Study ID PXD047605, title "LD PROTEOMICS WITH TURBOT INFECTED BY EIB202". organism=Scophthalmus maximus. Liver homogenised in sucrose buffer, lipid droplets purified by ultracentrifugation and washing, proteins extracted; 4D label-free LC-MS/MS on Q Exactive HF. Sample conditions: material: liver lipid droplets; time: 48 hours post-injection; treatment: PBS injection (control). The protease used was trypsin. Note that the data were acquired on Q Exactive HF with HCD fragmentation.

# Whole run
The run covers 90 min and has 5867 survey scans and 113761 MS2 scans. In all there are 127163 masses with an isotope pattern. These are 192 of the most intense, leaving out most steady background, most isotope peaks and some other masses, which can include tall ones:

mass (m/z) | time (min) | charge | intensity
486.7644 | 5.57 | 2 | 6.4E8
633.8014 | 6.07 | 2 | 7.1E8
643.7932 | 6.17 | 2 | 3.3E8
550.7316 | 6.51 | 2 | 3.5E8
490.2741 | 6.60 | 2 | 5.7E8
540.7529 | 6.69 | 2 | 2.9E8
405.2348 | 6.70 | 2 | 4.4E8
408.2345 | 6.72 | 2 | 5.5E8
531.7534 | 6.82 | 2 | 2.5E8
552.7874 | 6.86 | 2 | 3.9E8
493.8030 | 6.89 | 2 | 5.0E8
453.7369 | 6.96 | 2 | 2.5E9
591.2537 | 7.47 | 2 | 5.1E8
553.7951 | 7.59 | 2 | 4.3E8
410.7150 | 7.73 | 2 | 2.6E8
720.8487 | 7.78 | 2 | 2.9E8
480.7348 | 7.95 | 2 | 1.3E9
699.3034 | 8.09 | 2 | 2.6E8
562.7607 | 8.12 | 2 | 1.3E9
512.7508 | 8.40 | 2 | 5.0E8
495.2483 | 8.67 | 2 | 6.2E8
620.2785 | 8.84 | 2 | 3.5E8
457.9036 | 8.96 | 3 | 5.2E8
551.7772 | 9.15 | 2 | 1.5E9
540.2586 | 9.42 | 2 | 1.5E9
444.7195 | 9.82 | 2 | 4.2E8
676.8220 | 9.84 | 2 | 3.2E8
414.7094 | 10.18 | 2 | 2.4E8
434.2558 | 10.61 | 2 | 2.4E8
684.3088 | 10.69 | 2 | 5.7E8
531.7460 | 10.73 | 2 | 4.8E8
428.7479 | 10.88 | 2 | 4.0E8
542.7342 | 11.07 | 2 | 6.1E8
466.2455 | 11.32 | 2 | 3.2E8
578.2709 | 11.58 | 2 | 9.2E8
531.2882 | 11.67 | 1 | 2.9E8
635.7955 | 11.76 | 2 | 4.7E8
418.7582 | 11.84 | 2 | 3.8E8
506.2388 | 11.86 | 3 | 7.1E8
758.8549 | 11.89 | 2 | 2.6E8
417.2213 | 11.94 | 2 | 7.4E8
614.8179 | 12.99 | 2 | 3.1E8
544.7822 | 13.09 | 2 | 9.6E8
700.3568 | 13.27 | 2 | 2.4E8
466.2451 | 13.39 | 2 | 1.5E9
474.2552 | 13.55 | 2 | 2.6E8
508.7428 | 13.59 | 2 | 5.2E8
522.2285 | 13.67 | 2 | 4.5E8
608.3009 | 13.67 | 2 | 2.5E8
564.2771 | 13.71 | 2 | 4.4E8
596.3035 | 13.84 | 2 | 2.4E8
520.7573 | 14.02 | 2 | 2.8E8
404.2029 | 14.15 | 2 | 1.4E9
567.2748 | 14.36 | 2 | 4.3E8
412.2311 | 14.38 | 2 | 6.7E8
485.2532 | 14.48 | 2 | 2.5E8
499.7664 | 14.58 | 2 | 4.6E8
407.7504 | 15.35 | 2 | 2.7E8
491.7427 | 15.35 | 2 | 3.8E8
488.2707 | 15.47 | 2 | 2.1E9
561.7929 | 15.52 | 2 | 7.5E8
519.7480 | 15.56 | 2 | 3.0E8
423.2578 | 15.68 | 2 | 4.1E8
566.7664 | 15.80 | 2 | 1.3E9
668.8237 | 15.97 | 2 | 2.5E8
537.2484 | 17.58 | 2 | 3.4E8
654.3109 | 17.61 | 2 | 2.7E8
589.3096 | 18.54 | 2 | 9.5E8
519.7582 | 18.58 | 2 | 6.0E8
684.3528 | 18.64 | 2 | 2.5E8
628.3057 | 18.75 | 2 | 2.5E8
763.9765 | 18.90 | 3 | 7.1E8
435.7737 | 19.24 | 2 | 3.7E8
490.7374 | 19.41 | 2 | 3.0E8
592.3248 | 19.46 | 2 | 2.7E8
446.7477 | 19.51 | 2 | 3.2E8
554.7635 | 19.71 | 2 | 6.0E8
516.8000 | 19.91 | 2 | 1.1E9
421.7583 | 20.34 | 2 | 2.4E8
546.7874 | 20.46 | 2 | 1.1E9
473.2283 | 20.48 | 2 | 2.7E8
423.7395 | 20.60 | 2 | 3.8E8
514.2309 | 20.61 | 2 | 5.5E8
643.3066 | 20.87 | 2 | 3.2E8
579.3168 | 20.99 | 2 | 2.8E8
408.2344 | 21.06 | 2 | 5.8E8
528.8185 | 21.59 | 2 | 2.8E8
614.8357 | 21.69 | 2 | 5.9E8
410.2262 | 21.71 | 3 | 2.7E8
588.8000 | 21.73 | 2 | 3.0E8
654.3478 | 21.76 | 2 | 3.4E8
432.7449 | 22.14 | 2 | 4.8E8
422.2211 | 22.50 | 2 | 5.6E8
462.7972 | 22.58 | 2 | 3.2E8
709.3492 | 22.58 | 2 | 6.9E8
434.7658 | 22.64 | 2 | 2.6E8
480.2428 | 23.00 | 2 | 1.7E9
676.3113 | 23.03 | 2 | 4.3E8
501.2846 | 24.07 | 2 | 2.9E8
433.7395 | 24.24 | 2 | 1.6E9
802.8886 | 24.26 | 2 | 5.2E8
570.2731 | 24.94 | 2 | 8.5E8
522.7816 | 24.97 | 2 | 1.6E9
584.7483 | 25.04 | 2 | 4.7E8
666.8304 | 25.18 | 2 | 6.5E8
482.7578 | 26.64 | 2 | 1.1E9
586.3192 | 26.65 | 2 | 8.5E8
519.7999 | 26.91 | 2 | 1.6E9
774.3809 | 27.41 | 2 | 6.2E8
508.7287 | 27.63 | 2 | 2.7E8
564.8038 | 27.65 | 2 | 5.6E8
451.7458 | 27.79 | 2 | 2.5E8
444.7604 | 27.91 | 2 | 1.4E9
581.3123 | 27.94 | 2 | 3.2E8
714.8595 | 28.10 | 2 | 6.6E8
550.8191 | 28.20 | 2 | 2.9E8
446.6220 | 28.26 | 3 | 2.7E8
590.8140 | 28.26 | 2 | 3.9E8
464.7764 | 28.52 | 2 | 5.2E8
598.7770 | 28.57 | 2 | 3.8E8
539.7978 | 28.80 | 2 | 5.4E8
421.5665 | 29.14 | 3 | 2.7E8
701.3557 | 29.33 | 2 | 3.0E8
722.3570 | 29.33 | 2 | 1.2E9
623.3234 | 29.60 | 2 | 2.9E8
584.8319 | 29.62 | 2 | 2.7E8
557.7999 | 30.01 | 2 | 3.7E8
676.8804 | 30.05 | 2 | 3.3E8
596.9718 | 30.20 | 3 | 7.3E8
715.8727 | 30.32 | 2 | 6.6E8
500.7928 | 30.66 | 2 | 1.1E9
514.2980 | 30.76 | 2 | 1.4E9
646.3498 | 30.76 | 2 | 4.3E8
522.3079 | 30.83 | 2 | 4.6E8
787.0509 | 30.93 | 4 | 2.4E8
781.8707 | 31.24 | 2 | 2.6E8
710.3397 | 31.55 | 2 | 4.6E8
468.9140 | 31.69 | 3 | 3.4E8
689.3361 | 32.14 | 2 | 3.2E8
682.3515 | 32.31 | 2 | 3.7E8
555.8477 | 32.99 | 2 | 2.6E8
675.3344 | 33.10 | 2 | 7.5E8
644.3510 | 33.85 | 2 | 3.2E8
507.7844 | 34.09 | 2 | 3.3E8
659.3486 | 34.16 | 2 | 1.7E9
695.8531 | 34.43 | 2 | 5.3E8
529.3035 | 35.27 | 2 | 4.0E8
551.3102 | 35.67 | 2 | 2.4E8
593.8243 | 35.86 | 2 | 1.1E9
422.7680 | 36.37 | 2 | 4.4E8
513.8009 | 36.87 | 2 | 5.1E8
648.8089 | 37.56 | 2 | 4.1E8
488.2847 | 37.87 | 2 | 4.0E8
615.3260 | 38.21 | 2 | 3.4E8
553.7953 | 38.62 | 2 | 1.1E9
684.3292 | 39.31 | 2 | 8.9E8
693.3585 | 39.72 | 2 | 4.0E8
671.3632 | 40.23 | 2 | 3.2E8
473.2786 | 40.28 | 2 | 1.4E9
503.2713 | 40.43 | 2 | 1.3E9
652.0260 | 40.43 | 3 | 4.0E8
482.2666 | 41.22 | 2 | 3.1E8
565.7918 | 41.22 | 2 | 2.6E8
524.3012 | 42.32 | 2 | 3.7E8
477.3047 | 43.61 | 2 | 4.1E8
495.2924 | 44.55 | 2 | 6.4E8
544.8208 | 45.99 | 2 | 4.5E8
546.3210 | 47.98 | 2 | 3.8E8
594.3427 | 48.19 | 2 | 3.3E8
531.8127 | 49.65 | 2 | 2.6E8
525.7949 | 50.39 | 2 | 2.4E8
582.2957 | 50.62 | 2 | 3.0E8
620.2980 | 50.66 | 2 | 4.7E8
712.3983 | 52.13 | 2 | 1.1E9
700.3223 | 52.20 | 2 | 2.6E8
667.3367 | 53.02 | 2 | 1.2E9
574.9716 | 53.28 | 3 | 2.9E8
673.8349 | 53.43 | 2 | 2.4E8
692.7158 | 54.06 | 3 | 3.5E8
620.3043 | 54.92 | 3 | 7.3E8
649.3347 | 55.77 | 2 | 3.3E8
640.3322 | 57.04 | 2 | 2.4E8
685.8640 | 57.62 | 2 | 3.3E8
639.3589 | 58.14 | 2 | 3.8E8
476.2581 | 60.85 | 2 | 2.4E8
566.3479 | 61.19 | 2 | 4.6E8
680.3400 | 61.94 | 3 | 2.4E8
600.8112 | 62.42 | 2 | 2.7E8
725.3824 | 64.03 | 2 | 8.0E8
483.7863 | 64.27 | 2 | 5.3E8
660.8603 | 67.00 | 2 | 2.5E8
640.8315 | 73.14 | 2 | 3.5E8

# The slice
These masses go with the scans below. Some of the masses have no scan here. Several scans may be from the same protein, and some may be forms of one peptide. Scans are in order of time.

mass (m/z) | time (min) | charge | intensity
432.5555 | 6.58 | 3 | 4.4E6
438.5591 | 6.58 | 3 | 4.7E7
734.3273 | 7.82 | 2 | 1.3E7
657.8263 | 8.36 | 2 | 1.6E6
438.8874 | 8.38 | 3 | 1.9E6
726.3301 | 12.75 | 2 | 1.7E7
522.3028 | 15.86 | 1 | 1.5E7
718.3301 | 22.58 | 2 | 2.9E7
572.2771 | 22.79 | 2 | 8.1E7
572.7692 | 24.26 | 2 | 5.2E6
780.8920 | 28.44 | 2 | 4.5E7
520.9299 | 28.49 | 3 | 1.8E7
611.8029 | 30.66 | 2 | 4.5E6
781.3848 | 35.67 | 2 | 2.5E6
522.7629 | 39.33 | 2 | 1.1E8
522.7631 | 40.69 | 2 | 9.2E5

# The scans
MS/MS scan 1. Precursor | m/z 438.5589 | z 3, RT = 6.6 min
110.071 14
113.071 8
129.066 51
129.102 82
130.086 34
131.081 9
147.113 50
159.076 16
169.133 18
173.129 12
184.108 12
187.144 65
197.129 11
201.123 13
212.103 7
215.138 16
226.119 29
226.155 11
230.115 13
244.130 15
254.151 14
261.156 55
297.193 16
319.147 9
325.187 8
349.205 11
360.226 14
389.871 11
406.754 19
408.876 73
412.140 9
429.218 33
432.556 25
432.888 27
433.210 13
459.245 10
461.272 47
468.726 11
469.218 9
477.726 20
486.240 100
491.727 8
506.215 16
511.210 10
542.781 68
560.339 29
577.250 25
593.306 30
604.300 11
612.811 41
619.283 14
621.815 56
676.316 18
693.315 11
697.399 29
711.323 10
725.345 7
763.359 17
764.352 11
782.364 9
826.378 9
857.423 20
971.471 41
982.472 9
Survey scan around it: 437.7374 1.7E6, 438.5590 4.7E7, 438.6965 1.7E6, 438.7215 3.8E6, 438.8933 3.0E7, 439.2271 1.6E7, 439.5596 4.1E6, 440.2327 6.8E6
Rank 1: AGTINC[Carbamidomethyl]HVTVNK (confidence 99%)
Fragment assignments:
y1: 147.113
y2: 261.156
y2^2: 131.081
y3: 360.226
y4: 461.272
y5: 560.339
y6: 697.399
y6^2: 349.205
y7: 857.423
y7^2: 429.218
y8: 971.471
y8^2: 486.240
y9^2: 542.781
y10^2: 593.306
y11^2: 621.815
b2: 129.066
b3: 230.115
b9^2: 477.726
y1-18: 129.102
y1-17: 130.086
y2-17: 244.130
y11-18^2: 612.811
b3-18: 212.103
b4-18: 325.187
b9-18^2: 468.726
b9-17^2: 469.218
precursor-18^3: 432.556
precursor-17^3: 432.888
internal GT: 159.076
internal VT-28: 173.129
internal TI-28: 187.144
internal TI-18: 197.129
internal VT: 201.123
internal TI: 215.138
internal NC[Carbamidomethyl]H: 412.140
internal NC[Carbamidomethyl]HV: 511.210
H immonium: 110.071

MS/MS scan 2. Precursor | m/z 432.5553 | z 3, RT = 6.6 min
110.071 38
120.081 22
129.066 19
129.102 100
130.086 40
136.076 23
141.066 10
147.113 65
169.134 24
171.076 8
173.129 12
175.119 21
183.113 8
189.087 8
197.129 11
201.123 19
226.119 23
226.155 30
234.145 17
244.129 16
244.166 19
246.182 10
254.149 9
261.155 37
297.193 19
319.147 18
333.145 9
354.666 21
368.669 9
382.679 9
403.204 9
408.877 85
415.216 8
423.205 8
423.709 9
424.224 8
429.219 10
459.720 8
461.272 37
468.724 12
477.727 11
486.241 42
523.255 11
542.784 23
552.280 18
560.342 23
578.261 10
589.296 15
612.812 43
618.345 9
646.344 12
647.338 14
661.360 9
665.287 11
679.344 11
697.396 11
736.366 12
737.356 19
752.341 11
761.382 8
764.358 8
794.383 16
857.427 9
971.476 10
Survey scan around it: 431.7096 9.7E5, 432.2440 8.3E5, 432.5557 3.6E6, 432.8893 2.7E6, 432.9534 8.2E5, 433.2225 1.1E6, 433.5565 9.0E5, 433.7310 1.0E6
Relative to scan 1, the neutral mass is about 18.01 Da lighter. Recurring here: scan 1's y4, y5, y6, y7, y7^2, y8, y8^2 and y9^2. Shifted by that mass, divided by the ion's charge: that scan's b9^2 to 468.724, y11^2 to 612.812.
Rank 1: AGT[Dehydrated]INC[Carbamidomethyl]HVTVNK (confidence 90%)
Fragment assignments:
y1: 147.113
y2: 261.155
y4: 461.272
y5: 560.342
y6: 697.396
y7: 857.427
y7^2: 429.219
y8: 971.476
y8^2: 486.241
y9^2: 542.784
y11^2: 612.812
y11^3: 408.877
b2: 129.066
b7^2: 368.669
b9^2: 468.724
y1-18: 129.102
y1-17: 130.086
y2-17: 244.129
y8-17^2: 477.727
b9-18^2: 459.720
internal GT[Dehydrated]I: 254.149
H immonium: 110.071

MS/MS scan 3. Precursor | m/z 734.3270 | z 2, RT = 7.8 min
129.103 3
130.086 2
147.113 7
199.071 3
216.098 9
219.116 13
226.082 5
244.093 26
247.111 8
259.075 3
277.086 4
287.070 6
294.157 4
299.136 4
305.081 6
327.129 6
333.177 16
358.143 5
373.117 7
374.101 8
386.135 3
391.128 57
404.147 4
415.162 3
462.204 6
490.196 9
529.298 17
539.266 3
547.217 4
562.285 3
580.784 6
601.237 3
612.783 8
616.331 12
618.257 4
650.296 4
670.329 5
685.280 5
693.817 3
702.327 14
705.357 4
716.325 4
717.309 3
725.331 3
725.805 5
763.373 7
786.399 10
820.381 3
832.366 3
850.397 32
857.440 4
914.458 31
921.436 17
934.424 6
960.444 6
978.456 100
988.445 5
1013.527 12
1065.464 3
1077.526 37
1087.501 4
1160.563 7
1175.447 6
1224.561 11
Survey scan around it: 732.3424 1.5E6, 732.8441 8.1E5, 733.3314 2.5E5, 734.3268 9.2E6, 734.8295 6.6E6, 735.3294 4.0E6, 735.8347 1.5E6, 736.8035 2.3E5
Rank 1: NEM[Oxidation]VGASM[Oxidation]SPVGEK (confidence 99%)
Fragment assignments:
y1: 147.113
y3: 333.177
y5: 529.298
y6: 616.331
y7: 763.373
y8: 850.397
y9: 921.436
y10: 978.456
y11: 1077.526
y11^2: 539.266
y12: 1224.561
y12^2: 612.783
b2: 244.093
b3: 391.128
b4: 490.196
b5: 547.217
b6: 618.257
y1-18: 129.103
y1-17: 130.086
y8-64: 786.399
y9-64: 857.440
y10-64: 914.458
y10-18: 960.444
y11-64: 1013.527
y12-64: 1160.563
y12-64^2: 580.784
b2-18: 226.082
b3-64: 327.129
b3-18: 373.117
b3-17: 374.101
a2: 216.098
a4: 462.204
precursor-64^2: 702.327
internal M[Oxidation]V-28: 219.116
internal M[Oxidation]V: 247.111
internal EM[Oxidation]-18: 259.075
internal EM[Oxidation]: 277.086

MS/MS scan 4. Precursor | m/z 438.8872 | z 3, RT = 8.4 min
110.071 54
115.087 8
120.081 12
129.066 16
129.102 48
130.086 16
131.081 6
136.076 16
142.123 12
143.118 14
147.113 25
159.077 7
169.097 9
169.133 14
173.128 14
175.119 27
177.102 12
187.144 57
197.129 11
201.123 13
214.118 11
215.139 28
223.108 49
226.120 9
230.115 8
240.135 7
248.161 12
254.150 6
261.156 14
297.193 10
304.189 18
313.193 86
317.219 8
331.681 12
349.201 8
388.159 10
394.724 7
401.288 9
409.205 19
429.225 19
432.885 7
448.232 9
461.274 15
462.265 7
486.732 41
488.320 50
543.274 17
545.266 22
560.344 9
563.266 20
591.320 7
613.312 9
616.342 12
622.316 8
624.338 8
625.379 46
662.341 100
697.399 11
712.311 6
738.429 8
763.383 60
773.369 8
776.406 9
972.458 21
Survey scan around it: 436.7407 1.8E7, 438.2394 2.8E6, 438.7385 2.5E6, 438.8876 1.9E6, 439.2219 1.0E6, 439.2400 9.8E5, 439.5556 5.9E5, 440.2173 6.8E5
Against scan 1, this peptide measures about 0.98 Da heavier. The peaks in common include scan 1's y1, y2, y2^2, y4, y5, y6, y6^2 and y7^2. Shifted by that mass, divided by the ion's charge: that scan's y8 to 972.458, y8^2 to 486.732, y9^2 to 543.274, y11^2 to 622.316.
Rank 1: AGTIN[Deamidated]C[Carbamidomethyl]HVTVNK (confidence 99%)
Fragment assignments:
y1: 147.113
y2: 261.156
y2^2: 131.081
y4: 461.274
y5: 560.344
y6: 697.399
y6^2: 349.201
y7^2: 429.225
y8: 972.458
y8^2: 486.732
y9^2: 543.274
y11^2: 622.316
b2: 129.066
b3: 230.115
y1-18: 129.102
y1-17: 130.086
y11-18^2: 613.312
precursor-18^3: 432.885
H immonium: 110.071

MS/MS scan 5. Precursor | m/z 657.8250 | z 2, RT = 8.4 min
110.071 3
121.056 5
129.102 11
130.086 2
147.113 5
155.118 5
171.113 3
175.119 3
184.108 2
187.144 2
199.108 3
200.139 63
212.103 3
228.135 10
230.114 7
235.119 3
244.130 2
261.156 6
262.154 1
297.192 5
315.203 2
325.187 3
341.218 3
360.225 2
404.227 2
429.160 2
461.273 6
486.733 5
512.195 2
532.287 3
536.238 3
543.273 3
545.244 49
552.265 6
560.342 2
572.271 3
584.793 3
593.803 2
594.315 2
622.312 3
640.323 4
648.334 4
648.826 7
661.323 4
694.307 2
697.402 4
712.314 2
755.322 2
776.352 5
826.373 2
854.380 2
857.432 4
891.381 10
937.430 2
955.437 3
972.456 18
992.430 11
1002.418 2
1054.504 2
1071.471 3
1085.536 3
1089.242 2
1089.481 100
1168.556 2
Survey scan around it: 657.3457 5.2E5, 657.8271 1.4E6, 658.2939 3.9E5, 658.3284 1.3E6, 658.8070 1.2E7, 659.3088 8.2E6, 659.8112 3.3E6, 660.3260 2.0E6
Same neutral mass as scan 4, in a different charge state and at about the same time. The peaks in common include that scan's y2, y4, y5, y6, y8, y8^2, y9^2 and y11^2.
Rank 1: AGTIN[Deamidated]C[Carbamidomethyl]HVTVNK (confidence 99%)
Fragment assignments:
y1: 147.113
y2: 261.156
y3: 360.225
y4: 461.273
y5: 560.342
y6: 697.402
y7: 857.432
y8: 972.456
y8^2: 486.733
y9: 1085.536
y9^2: 543.273
y10^2: 593.803
y11^2: 622.312
b3: 230.114
b7: 755.322
b8: 854.380
b9: 955.437
b10: 1054.504
b11: 1168.556
y1-18: 129.102
y1-17: 130.086
y2-17: 244.130
y10-18^2: 584.793
b3-18: 212.103
b4-18: 325.187
b9-18: 937.430
precursor-18^2: 648.826
internal N[Deamidated]C[Carbamidomethyl]HV: 512.195
H immonium: 110.071

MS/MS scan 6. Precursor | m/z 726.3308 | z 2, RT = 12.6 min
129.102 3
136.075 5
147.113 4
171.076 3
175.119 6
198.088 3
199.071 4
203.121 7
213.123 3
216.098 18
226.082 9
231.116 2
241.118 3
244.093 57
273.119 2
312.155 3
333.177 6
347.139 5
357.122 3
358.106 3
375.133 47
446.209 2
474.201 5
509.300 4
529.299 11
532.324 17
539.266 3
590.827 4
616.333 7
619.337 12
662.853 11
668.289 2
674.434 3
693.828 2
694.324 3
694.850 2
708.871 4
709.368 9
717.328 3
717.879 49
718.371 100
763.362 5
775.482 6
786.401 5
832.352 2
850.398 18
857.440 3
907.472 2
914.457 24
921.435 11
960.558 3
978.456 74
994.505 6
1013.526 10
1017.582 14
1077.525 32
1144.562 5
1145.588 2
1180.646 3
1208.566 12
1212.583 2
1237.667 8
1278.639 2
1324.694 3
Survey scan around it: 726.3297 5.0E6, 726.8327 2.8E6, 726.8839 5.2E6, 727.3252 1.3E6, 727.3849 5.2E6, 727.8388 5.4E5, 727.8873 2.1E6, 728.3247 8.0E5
Against scan 3, this peptide measures about 15.99 Da lighter. Recurring here: that scan's y5, y6, y7, y8, y9, y10, y11 and y11^2. Moved by the same mass: that scan's b3 to 375.133, b4 to 474.201, y12 to 1208.566.
Rank 1: NEMVGASM[Oxidation]SPVGEK (confidence 99%)
Fragment assignments:
y1: 147.113
y3: 333.177
y5: 529.299
y6: 616.333
y7: 763.362
y8: 850.398
y9: 921.435
y10: 978.456
y11: 1077.525
y11^2: 539.266
y12: 1208.566
b2: 244.093
b3: 375.133
b4: 474.201
y1-18: 129.102
y8-64: 786.401
y9-64: 857.440
y10-64: 914.457
y11-64: 1013.526
y12-64: 1144.562
b2-18: 226.082
b3-18: 357.122
b3-17: 358.106
a2: 216.098
a3: 347.139
a4: 446.209
precursor-18^2: 717.328
internal MV-28: 203.121
internal MV: 231.116

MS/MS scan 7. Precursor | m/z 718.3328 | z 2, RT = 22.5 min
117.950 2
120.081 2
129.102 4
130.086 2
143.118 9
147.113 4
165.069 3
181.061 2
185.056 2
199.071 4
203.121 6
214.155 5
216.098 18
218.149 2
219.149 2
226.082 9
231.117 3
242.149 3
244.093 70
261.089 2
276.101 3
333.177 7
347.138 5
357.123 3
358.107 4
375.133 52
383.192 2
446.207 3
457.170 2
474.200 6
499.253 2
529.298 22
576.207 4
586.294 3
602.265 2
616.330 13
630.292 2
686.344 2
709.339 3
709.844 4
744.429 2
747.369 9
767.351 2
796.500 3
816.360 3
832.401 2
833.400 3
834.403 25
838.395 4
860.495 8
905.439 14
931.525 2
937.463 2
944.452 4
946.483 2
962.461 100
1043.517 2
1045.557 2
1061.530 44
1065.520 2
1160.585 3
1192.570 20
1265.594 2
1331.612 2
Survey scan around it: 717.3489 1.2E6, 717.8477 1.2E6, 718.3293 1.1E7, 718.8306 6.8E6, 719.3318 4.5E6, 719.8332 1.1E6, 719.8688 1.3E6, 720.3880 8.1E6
Against scan 6, this peptide measures about 16.00 Da lighter. Recurring here: scan 6's b2, b3, b4, y1, y3, y5 and y6. Shifted by that mass: scan 6's y7 to 747.369, y8 to 834.403, y9 to 905.439, y10 to 962.461, y11 to 1061.530.
Rank 1: NEMVGASMSPVGEK (confidence 99%)
Fragment assignments:
y1: 147.113
y3: 333.177
y5: 529.298
y6: 616.330
y7: 747.369
y8: 834.403
y9: 905.439
y10: 962.461
y11: 1061.530
y12: 1192.570
b2: 244.093
b3: 375.133
b4: 474.200
b6: 602.265
y1-18: 129.102
y1-17: 130.086
y10-18: 944.452
y11-18: 1043.517
b2-18: 226.082
b3-18: 357.123
b3-17: 358.107
b4-17: 457.170
a2: 216.098
a3: 347.138
a4: 446.207
internal MV-28: 203.121
internal MV: 231.117
internal EM: 261.089
internal PVGE: 383.192

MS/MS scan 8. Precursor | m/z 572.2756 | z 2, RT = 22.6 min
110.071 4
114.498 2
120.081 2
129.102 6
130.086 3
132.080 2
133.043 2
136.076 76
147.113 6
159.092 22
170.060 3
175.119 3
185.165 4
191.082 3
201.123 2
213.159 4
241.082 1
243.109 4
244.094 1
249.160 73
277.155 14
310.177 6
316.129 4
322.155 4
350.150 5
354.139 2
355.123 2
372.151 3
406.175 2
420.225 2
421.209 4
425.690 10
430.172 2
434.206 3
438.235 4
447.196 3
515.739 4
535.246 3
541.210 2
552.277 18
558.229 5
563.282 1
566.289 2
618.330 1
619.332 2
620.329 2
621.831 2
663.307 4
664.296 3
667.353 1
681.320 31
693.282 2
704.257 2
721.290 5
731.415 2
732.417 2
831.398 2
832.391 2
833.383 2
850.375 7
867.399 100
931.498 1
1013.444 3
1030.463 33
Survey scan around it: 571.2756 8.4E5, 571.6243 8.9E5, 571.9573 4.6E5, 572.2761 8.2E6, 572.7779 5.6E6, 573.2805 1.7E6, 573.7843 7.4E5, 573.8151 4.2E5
Rank 1: IYWENQYK (confidence 99%)
Fragment assignments:
y1: 147.113
y2: 310.177
y3: 438.235
y4: 552.277
y5: 681.320
y6: 867.399
y6^2: 434.206
y7: 1030.463
y7^2: 515.739
b2: 277.155
y1-18: 129.102
y1-17: 130.086
y3-18: 420.225
y3-17: 421.209
y4-17: 535.246
y5-18: 663.307
y5-17: 664.296
y6-17: 850.375
y6-17^2: 425.690
y7-17: 1013.444
a2: 249.160
internal NQ: 243.109
internal EN: 244.094
internal WE: 316.129
internal YW-28: 322.155
internal YW: 350.150
internal ENQ-18: 354.139
internal ENQ: 372.151
internal NQY: 406.175
internal WEN: 430.172
internal WENQ: 558.229
Y immonium: 136.076
W immonium: 159.092

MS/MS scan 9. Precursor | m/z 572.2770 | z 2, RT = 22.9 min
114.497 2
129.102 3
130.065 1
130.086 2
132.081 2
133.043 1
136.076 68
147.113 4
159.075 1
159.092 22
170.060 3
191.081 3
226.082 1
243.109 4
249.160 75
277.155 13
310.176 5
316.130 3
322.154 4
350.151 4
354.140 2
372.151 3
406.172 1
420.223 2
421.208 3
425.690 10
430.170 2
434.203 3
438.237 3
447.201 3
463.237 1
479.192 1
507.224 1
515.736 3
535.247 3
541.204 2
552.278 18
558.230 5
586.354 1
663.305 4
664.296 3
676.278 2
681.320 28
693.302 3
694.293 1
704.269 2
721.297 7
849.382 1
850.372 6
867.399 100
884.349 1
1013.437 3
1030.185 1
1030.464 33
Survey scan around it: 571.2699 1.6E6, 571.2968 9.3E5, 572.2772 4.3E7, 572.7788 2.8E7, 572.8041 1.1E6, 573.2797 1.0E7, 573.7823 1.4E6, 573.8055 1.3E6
Same precursor as scan 8 and at about the same time. The peaks in common include that scan's y2, y3, y4, y5, y6, y6^2, y7 and y7^2.
Rank 1: IYWENQYK (confidence 99%)
Fragment assignments:
y1: 147.113
y2: 310.176
y3: 438.237
y4: 552.278
y5: 681.320
y6: 867.399
y6^2: 434.203
y7: 1030.464
y7^2: 515.736
b2: 277.155
b3: 463.237
y1-18: 129.102
y1-17: 130.086
y3-18: 420.223
y3-17: 421.208
y4-17: 535.247
y5-18: 663.305
y5-17: 664.296
y6-18: 849.382
y6-17: 850.372
y6-17^2: 425.690
y7-17: 1013.437
y7-17^2: 507.224
a2: 249.160
internal NQ: 243.109
internal WE: 316.130
internal YW-28: 322.154
internal YW: 350.151
internal ENQ-18: 354.140
internal ENQ: 372.151
internal NQY: 406.172
internal WEN: 430.170
internal YWE: 479.192
internal WENQ: 558.230
Y immonium: 136.076
W immonium: 159.092

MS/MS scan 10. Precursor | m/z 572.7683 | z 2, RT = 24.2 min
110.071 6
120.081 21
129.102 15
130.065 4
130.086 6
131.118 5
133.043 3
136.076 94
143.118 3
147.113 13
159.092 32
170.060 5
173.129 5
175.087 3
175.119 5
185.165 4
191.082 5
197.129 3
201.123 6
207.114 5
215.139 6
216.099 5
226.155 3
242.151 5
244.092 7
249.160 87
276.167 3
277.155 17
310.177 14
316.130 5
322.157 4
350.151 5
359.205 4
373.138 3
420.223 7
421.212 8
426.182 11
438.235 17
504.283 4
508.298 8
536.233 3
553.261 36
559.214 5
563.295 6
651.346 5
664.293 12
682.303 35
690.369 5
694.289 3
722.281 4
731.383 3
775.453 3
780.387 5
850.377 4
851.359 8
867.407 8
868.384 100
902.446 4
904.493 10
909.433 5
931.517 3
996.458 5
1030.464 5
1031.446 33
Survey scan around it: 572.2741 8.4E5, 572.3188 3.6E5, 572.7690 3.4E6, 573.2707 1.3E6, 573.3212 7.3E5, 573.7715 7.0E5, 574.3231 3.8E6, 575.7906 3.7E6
Against scan 9, this peptide measures about 0.98 Da heavier. Shared peaks include scan 9's b2, y1, y2 and y3. Shifted by that mass: that scan's y4 to 553.261, y5 to 682.303, y6 to 868.384, y7 to 1031.446.
Rank 1: IYWEN[Deamidated]QYK (confidence 99%)
Fragment assignments:
y1: 147.113
y2: 310.177
y3: 438.235
y4: 553.261
y5: 682.303
y6: 868.384
y7: 1031.446
b2: 277.155
y1-18: 129.102
y1-17: 130.086
y3-18: 420.223
y3-17: 421.212
y4-17: 536.233
y5-18: 664.293
y6-18: 850.377
y6-17: 851.359
y6-17^2: 426.182
a2: 249.160
internal N[Deamidated]Q-28: 216.099
internal N[Deamidated]Q: 244.092
internal WE: 316.130
internal YW-28: 322.157
internal YW: 350.151
internal EN[Deamidated]Q: 373.138
internal WEN[Deamidated]Q: 559.214
Y immonium: 136.076
W immonium: 159.092

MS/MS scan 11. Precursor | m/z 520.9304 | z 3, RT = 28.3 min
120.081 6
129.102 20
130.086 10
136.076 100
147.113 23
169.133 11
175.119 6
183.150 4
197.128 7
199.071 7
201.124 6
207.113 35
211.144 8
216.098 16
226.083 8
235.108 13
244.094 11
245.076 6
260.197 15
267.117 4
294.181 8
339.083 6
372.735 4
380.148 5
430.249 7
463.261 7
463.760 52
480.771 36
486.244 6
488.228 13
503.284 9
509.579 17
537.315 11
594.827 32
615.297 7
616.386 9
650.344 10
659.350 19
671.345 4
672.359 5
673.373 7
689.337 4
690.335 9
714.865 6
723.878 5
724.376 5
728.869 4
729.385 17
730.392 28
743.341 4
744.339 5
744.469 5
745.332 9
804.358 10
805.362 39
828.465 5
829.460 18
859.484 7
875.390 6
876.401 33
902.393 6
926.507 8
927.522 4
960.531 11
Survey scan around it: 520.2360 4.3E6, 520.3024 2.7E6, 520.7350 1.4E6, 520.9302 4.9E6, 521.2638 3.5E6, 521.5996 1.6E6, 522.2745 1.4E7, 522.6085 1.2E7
Rank 1: NEEDITDKLNEIK (confidence 99%)
Fragment assignments:
y1: 147.113
y2: 260.197
y4: 503.284
y6: 744.469
y6^2: 372.735
y7: 859.484
y7^2: 430.249
y8: 960.531
y8^2: 480.771
y9^2: 537.315
y10^2: 594.827
y11^2: 659.350
y12^2: 723.878
b2: 244.094
y1-18: 129.102
y1-17: 130.086
y11-18^2: 650.344
y12-18^2: 714.865
b2-18: 226.083
a2: 216.098
y12^2 M+1: 724.376

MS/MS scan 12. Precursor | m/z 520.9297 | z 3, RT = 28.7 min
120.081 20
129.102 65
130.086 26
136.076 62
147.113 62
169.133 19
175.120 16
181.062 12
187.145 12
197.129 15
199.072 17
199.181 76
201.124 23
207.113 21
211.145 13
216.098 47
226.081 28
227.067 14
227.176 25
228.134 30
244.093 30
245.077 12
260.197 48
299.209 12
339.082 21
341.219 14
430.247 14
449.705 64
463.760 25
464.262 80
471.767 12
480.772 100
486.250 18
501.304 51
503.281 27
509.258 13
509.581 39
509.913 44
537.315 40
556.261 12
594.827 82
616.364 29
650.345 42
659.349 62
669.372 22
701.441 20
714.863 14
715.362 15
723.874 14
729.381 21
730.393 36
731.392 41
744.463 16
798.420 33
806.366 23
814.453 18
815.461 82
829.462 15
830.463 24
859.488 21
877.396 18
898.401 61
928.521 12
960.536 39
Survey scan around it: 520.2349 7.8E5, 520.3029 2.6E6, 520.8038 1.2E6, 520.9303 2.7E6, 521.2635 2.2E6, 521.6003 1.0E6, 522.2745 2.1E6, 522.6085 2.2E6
Same precursor as scan 11 and at about the same time. Shared peaks include that scan's y7, y7^2, y8, y8^2, y9^2, y10^2, y11^2 and y12^2.
Rank 1: NEEDITDKLNEIK (confidence 99%)
Fragment assignments:
y1: 147.113
y2: 260.197
y4: 503.281
y5: 616.364
y6: 744.463
y7: 859.488
y7^2: 430.247
y8: 960.536
y8^2: 480.772
y9^2: 537.315
y10^2: 594.827
y11^2: 659.349
y12^2: 723.874
b2: 244.093
y1-18: 129.102
y1-17: 130.086
y8-18^2: 471.767
y11-18^2: 650.345
y12-18^2: 714.863
y12-17^2: 715.362
b2-18: 226.081
b2-17: 227.067
a2: 216.098

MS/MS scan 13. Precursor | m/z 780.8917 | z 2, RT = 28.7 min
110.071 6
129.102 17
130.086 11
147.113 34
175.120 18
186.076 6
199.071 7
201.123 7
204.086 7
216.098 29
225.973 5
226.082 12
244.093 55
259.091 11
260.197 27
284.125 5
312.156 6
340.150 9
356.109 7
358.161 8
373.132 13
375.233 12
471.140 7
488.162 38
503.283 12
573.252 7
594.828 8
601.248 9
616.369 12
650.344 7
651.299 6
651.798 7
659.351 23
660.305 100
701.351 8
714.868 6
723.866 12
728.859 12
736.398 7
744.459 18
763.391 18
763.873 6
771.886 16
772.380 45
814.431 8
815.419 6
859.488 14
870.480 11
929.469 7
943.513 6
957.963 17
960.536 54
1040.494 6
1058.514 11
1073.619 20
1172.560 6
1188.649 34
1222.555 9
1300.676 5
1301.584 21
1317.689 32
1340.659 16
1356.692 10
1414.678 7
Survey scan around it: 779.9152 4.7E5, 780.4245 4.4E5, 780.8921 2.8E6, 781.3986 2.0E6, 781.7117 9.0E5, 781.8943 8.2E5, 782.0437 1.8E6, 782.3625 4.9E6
Same neutral mass as scan 11, at another charge and at about the same time. Recurring here: that scan's y2, y4, y6, y7, y8, y10^2, y11^2 and y12^2.
Rank 1: NEEDITDKLNEIK (confidence 99%)
Fragment assignments:
y1: 147.113
y2: 260.197
y4: 503.283
y5: 616.369
y6: 744.459
y7: 859.488
y8: 960.536
y9: 1073.619
y10: 1188.649
y10^2: 594.828
y11: 1317.689
y11^2: 659.351
y12^2: 723.866
b2: 244.093
b3: 373.132
b4: 488.162
b5: 601.248
b11: 1301.584
b11^2: 651.299
b12: 1414.678
y1-18: 129.102
y1-17: 130.086
y8-17: 943.513
y11-17: 1300.676
y11-18^2: 650.344
y12-18^2: 714.868
b2-18: 226.082
b3-17: 356.109
b4-17: 471.140
b9-18: 1040.494
a2: 216.098
a5: 573.252
precursor-18^2: 771.886
precursor-17^2: 772.380
internal EE: 259.091
internal EDI-18: 340.150
internal EDI: 358.161
b11^2 M+1: 651.798

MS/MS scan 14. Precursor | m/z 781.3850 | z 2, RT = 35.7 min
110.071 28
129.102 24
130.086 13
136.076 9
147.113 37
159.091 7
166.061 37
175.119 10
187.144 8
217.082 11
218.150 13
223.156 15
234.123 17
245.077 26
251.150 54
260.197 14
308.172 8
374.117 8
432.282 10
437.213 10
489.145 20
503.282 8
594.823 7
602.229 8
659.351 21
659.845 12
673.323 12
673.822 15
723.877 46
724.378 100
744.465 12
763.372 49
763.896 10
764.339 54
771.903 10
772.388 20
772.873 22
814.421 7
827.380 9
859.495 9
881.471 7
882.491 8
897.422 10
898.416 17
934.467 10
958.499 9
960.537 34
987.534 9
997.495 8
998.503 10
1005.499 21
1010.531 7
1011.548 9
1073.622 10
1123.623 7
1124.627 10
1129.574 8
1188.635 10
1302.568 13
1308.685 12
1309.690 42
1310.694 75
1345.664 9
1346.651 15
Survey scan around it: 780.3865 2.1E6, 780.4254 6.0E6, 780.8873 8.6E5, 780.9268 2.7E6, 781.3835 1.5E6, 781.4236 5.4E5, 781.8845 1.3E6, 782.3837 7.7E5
Relative to scan 11, this peptide measures about 0.99 Da heavier. Recurring here: scan 11's y2, y4, y6, y7, y8, y10^2, y11^2 and y12^2. Moved by the same mass: scan 11's b2 to 245.077.
Rank 1: N[Deamidated]EEDITDKLNEIK (confidence 99%)
Fragment assignments:
y1: 147.113
y2: 260.197
y4: 503.282
y6: 744.465
y7: 859.495
y8: 960.537
y9: 1073.622
y10: 1188.635
y10^2: 594.823
y11^2: 659.351
y12^2: 723.877
b2: 245.077
b3: 374.117
b4: 489.145
b5: 602.229
b11: 1302.568
y1-18: 129.102
y1-17: 130.086
a2: 217.082
precursor-18^2: 772.388
precursor-17^2: 772.873

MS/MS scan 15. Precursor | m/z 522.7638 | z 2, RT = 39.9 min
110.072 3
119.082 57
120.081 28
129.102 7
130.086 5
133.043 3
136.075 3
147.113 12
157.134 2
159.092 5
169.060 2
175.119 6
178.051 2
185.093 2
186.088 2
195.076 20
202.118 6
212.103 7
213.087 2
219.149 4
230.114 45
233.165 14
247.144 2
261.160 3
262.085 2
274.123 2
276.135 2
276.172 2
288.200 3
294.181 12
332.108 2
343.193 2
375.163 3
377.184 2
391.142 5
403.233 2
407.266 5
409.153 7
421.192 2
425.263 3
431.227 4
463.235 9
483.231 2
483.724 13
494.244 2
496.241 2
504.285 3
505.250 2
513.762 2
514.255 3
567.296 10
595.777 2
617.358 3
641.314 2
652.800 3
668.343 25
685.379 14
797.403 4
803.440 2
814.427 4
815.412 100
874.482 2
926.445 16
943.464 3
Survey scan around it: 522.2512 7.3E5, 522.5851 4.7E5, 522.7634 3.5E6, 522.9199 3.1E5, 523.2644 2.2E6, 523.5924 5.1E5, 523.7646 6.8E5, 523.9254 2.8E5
Rank 1: TQFTC[Carbamidomethyl]LFK (confidence 99%)
Fragment assignments:
y1: 147.113
y2: 294.181
y3: 407.266
y4: 567.296
y5: 668.343
y6: 815.412
y7: 943.464
b2: 230.114
b3: 377.184
y1-18: 129.102
y1-17: 130.086
y2-18: 276.172
y6-18: 797.403
y7-17: 926.445
y7-18^2: 463.235
b2-18: 212.103
b2-17: 213.087
a2: 202.118
precursor-18^2: 513.762
precursor-17^2: 514.255
internal LF-28: 233.165
internal LF: 261.160
internal TC[Carbamidomethyl]: 262.085
internal C[Carbamidomethyl]L: 274.123
internal QF: 276.135
internal FTC[Carbamidomethyl]-18: 391.142
internal FTC[Carbamidomethyl]: 409.153
internal C[Carbamidomethyl]LF: 421.192
F immonium: 120.081
C(cam) immonium: 133.043

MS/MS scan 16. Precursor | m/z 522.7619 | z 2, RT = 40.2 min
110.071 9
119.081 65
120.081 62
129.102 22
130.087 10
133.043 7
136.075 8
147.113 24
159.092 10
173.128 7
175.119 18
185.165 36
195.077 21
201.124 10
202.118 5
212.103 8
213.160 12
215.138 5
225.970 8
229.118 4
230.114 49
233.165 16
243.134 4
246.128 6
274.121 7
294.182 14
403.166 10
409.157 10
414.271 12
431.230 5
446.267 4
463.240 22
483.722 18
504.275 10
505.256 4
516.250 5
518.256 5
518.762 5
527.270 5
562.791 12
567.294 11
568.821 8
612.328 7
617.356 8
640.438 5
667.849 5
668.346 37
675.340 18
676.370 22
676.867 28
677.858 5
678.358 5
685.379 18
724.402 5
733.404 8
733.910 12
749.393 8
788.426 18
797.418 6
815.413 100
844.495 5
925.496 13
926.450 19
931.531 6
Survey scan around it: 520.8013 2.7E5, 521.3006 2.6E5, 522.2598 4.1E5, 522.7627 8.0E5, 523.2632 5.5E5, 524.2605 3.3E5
The same precursor as scan 15 and at about the same time. Recurring here: that scan's b2, y1, y2, y4, y5 and y6.
Rank 1: TQFTC[Carbamidomethyl]LFK (confidence 99%)
Fragment assignments:
y1: 147.113
y2: 294.182
y4: 567.294
y5: 668.346
y6: 815.413
b2: 230.114
y1-18: 129.102
y1-17: 130.087
y7-17: 926.450
b2-18: 212.103
a2: 202.118
internal FTC[Carbamidomethyl]: 409.157
F immonium: 120.081
C(cam) immonium: 133.043
Further peaks fit a co-eluting peptide: LSGM[Oxidation]IIPGLK/2 at m/z 522.81, with b2 201.124, y4 414.271, y6 640.438, y8 844.495, y9 931.531

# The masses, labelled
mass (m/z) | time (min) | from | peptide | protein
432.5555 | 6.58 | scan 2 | AGT[Dehydrated]INC[Carbamidomethyl]HVTVNK | Ig-like domain-containing protein (A0A8D3AFN8)
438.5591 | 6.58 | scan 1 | AGTINC[Carbamidomethyl]HVTVNK | Ig-like domain-containing protein (A0A8D3AFN8)
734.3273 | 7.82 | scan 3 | NEM[Oxidation]VGASM[Oxidation]SPVGEK | Ig-like domain-containing protein (A0A8D3AFN8)
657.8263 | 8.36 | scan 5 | AGTIN[Deamidated]C[Carbamidomethyl]HVTVNK | Ig-like domain-containing protein (A0A8D3AFN8)
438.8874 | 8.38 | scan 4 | AGTIN[Deamidated]C[Carbamidomethyl]HVTVNK | Ig-like domain-containing protein (A0A8D3AFN8)
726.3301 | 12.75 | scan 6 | NEMVGASM[Oxidation]SPVGEK | Ig-like domain-containing protein (A0A8D3AFN8)
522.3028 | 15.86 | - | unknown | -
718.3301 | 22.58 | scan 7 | NEMVGASMSPVGEK | Ig-like domain-containing protein (A0A8D3AFN8)
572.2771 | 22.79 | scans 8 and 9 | IYWENQYK | Ig-like domain-containing protein (A0A8D3AFN8)
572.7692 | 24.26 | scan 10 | IYWEN[Deamidated]QYK | Ig-like domain-containing protein (A0A8D3AFN8)
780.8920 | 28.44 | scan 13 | NEEDITDKLNEIK | Ig-like domain-containing protein (A0A8D3AFN8)
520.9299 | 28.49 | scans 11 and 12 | NEEDITDKLNEIK | Ig-like domain-containing protein (A0A8D3AFN8)
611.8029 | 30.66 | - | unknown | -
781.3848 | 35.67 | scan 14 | N[Deamidated]EEDITDKLNEIK | Ig-like domain-containing protein (A0A8D3AFN8)
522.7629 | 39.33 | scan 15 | TQFTC[Carbamidomethyl]LFK | Ig-like domain-containing protein (A0A8D3AFN8)
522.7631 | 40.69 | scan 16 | TQFTC[Carbamidomethyl]LFK | Ig-like domain-containing protein (A0A8D3AFN8)

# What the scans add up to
- Scans 1, 2, 3, 4, 5, 6, 7, 8, 9, 10, 11, 12, 13, 14, 15 and 16: 5 peptides of Ig-like domain-containing protein (A0A8D3AFN8). These scans cover residues 275-287, 318-325, 374-385 and 391-412 of its 583 residues.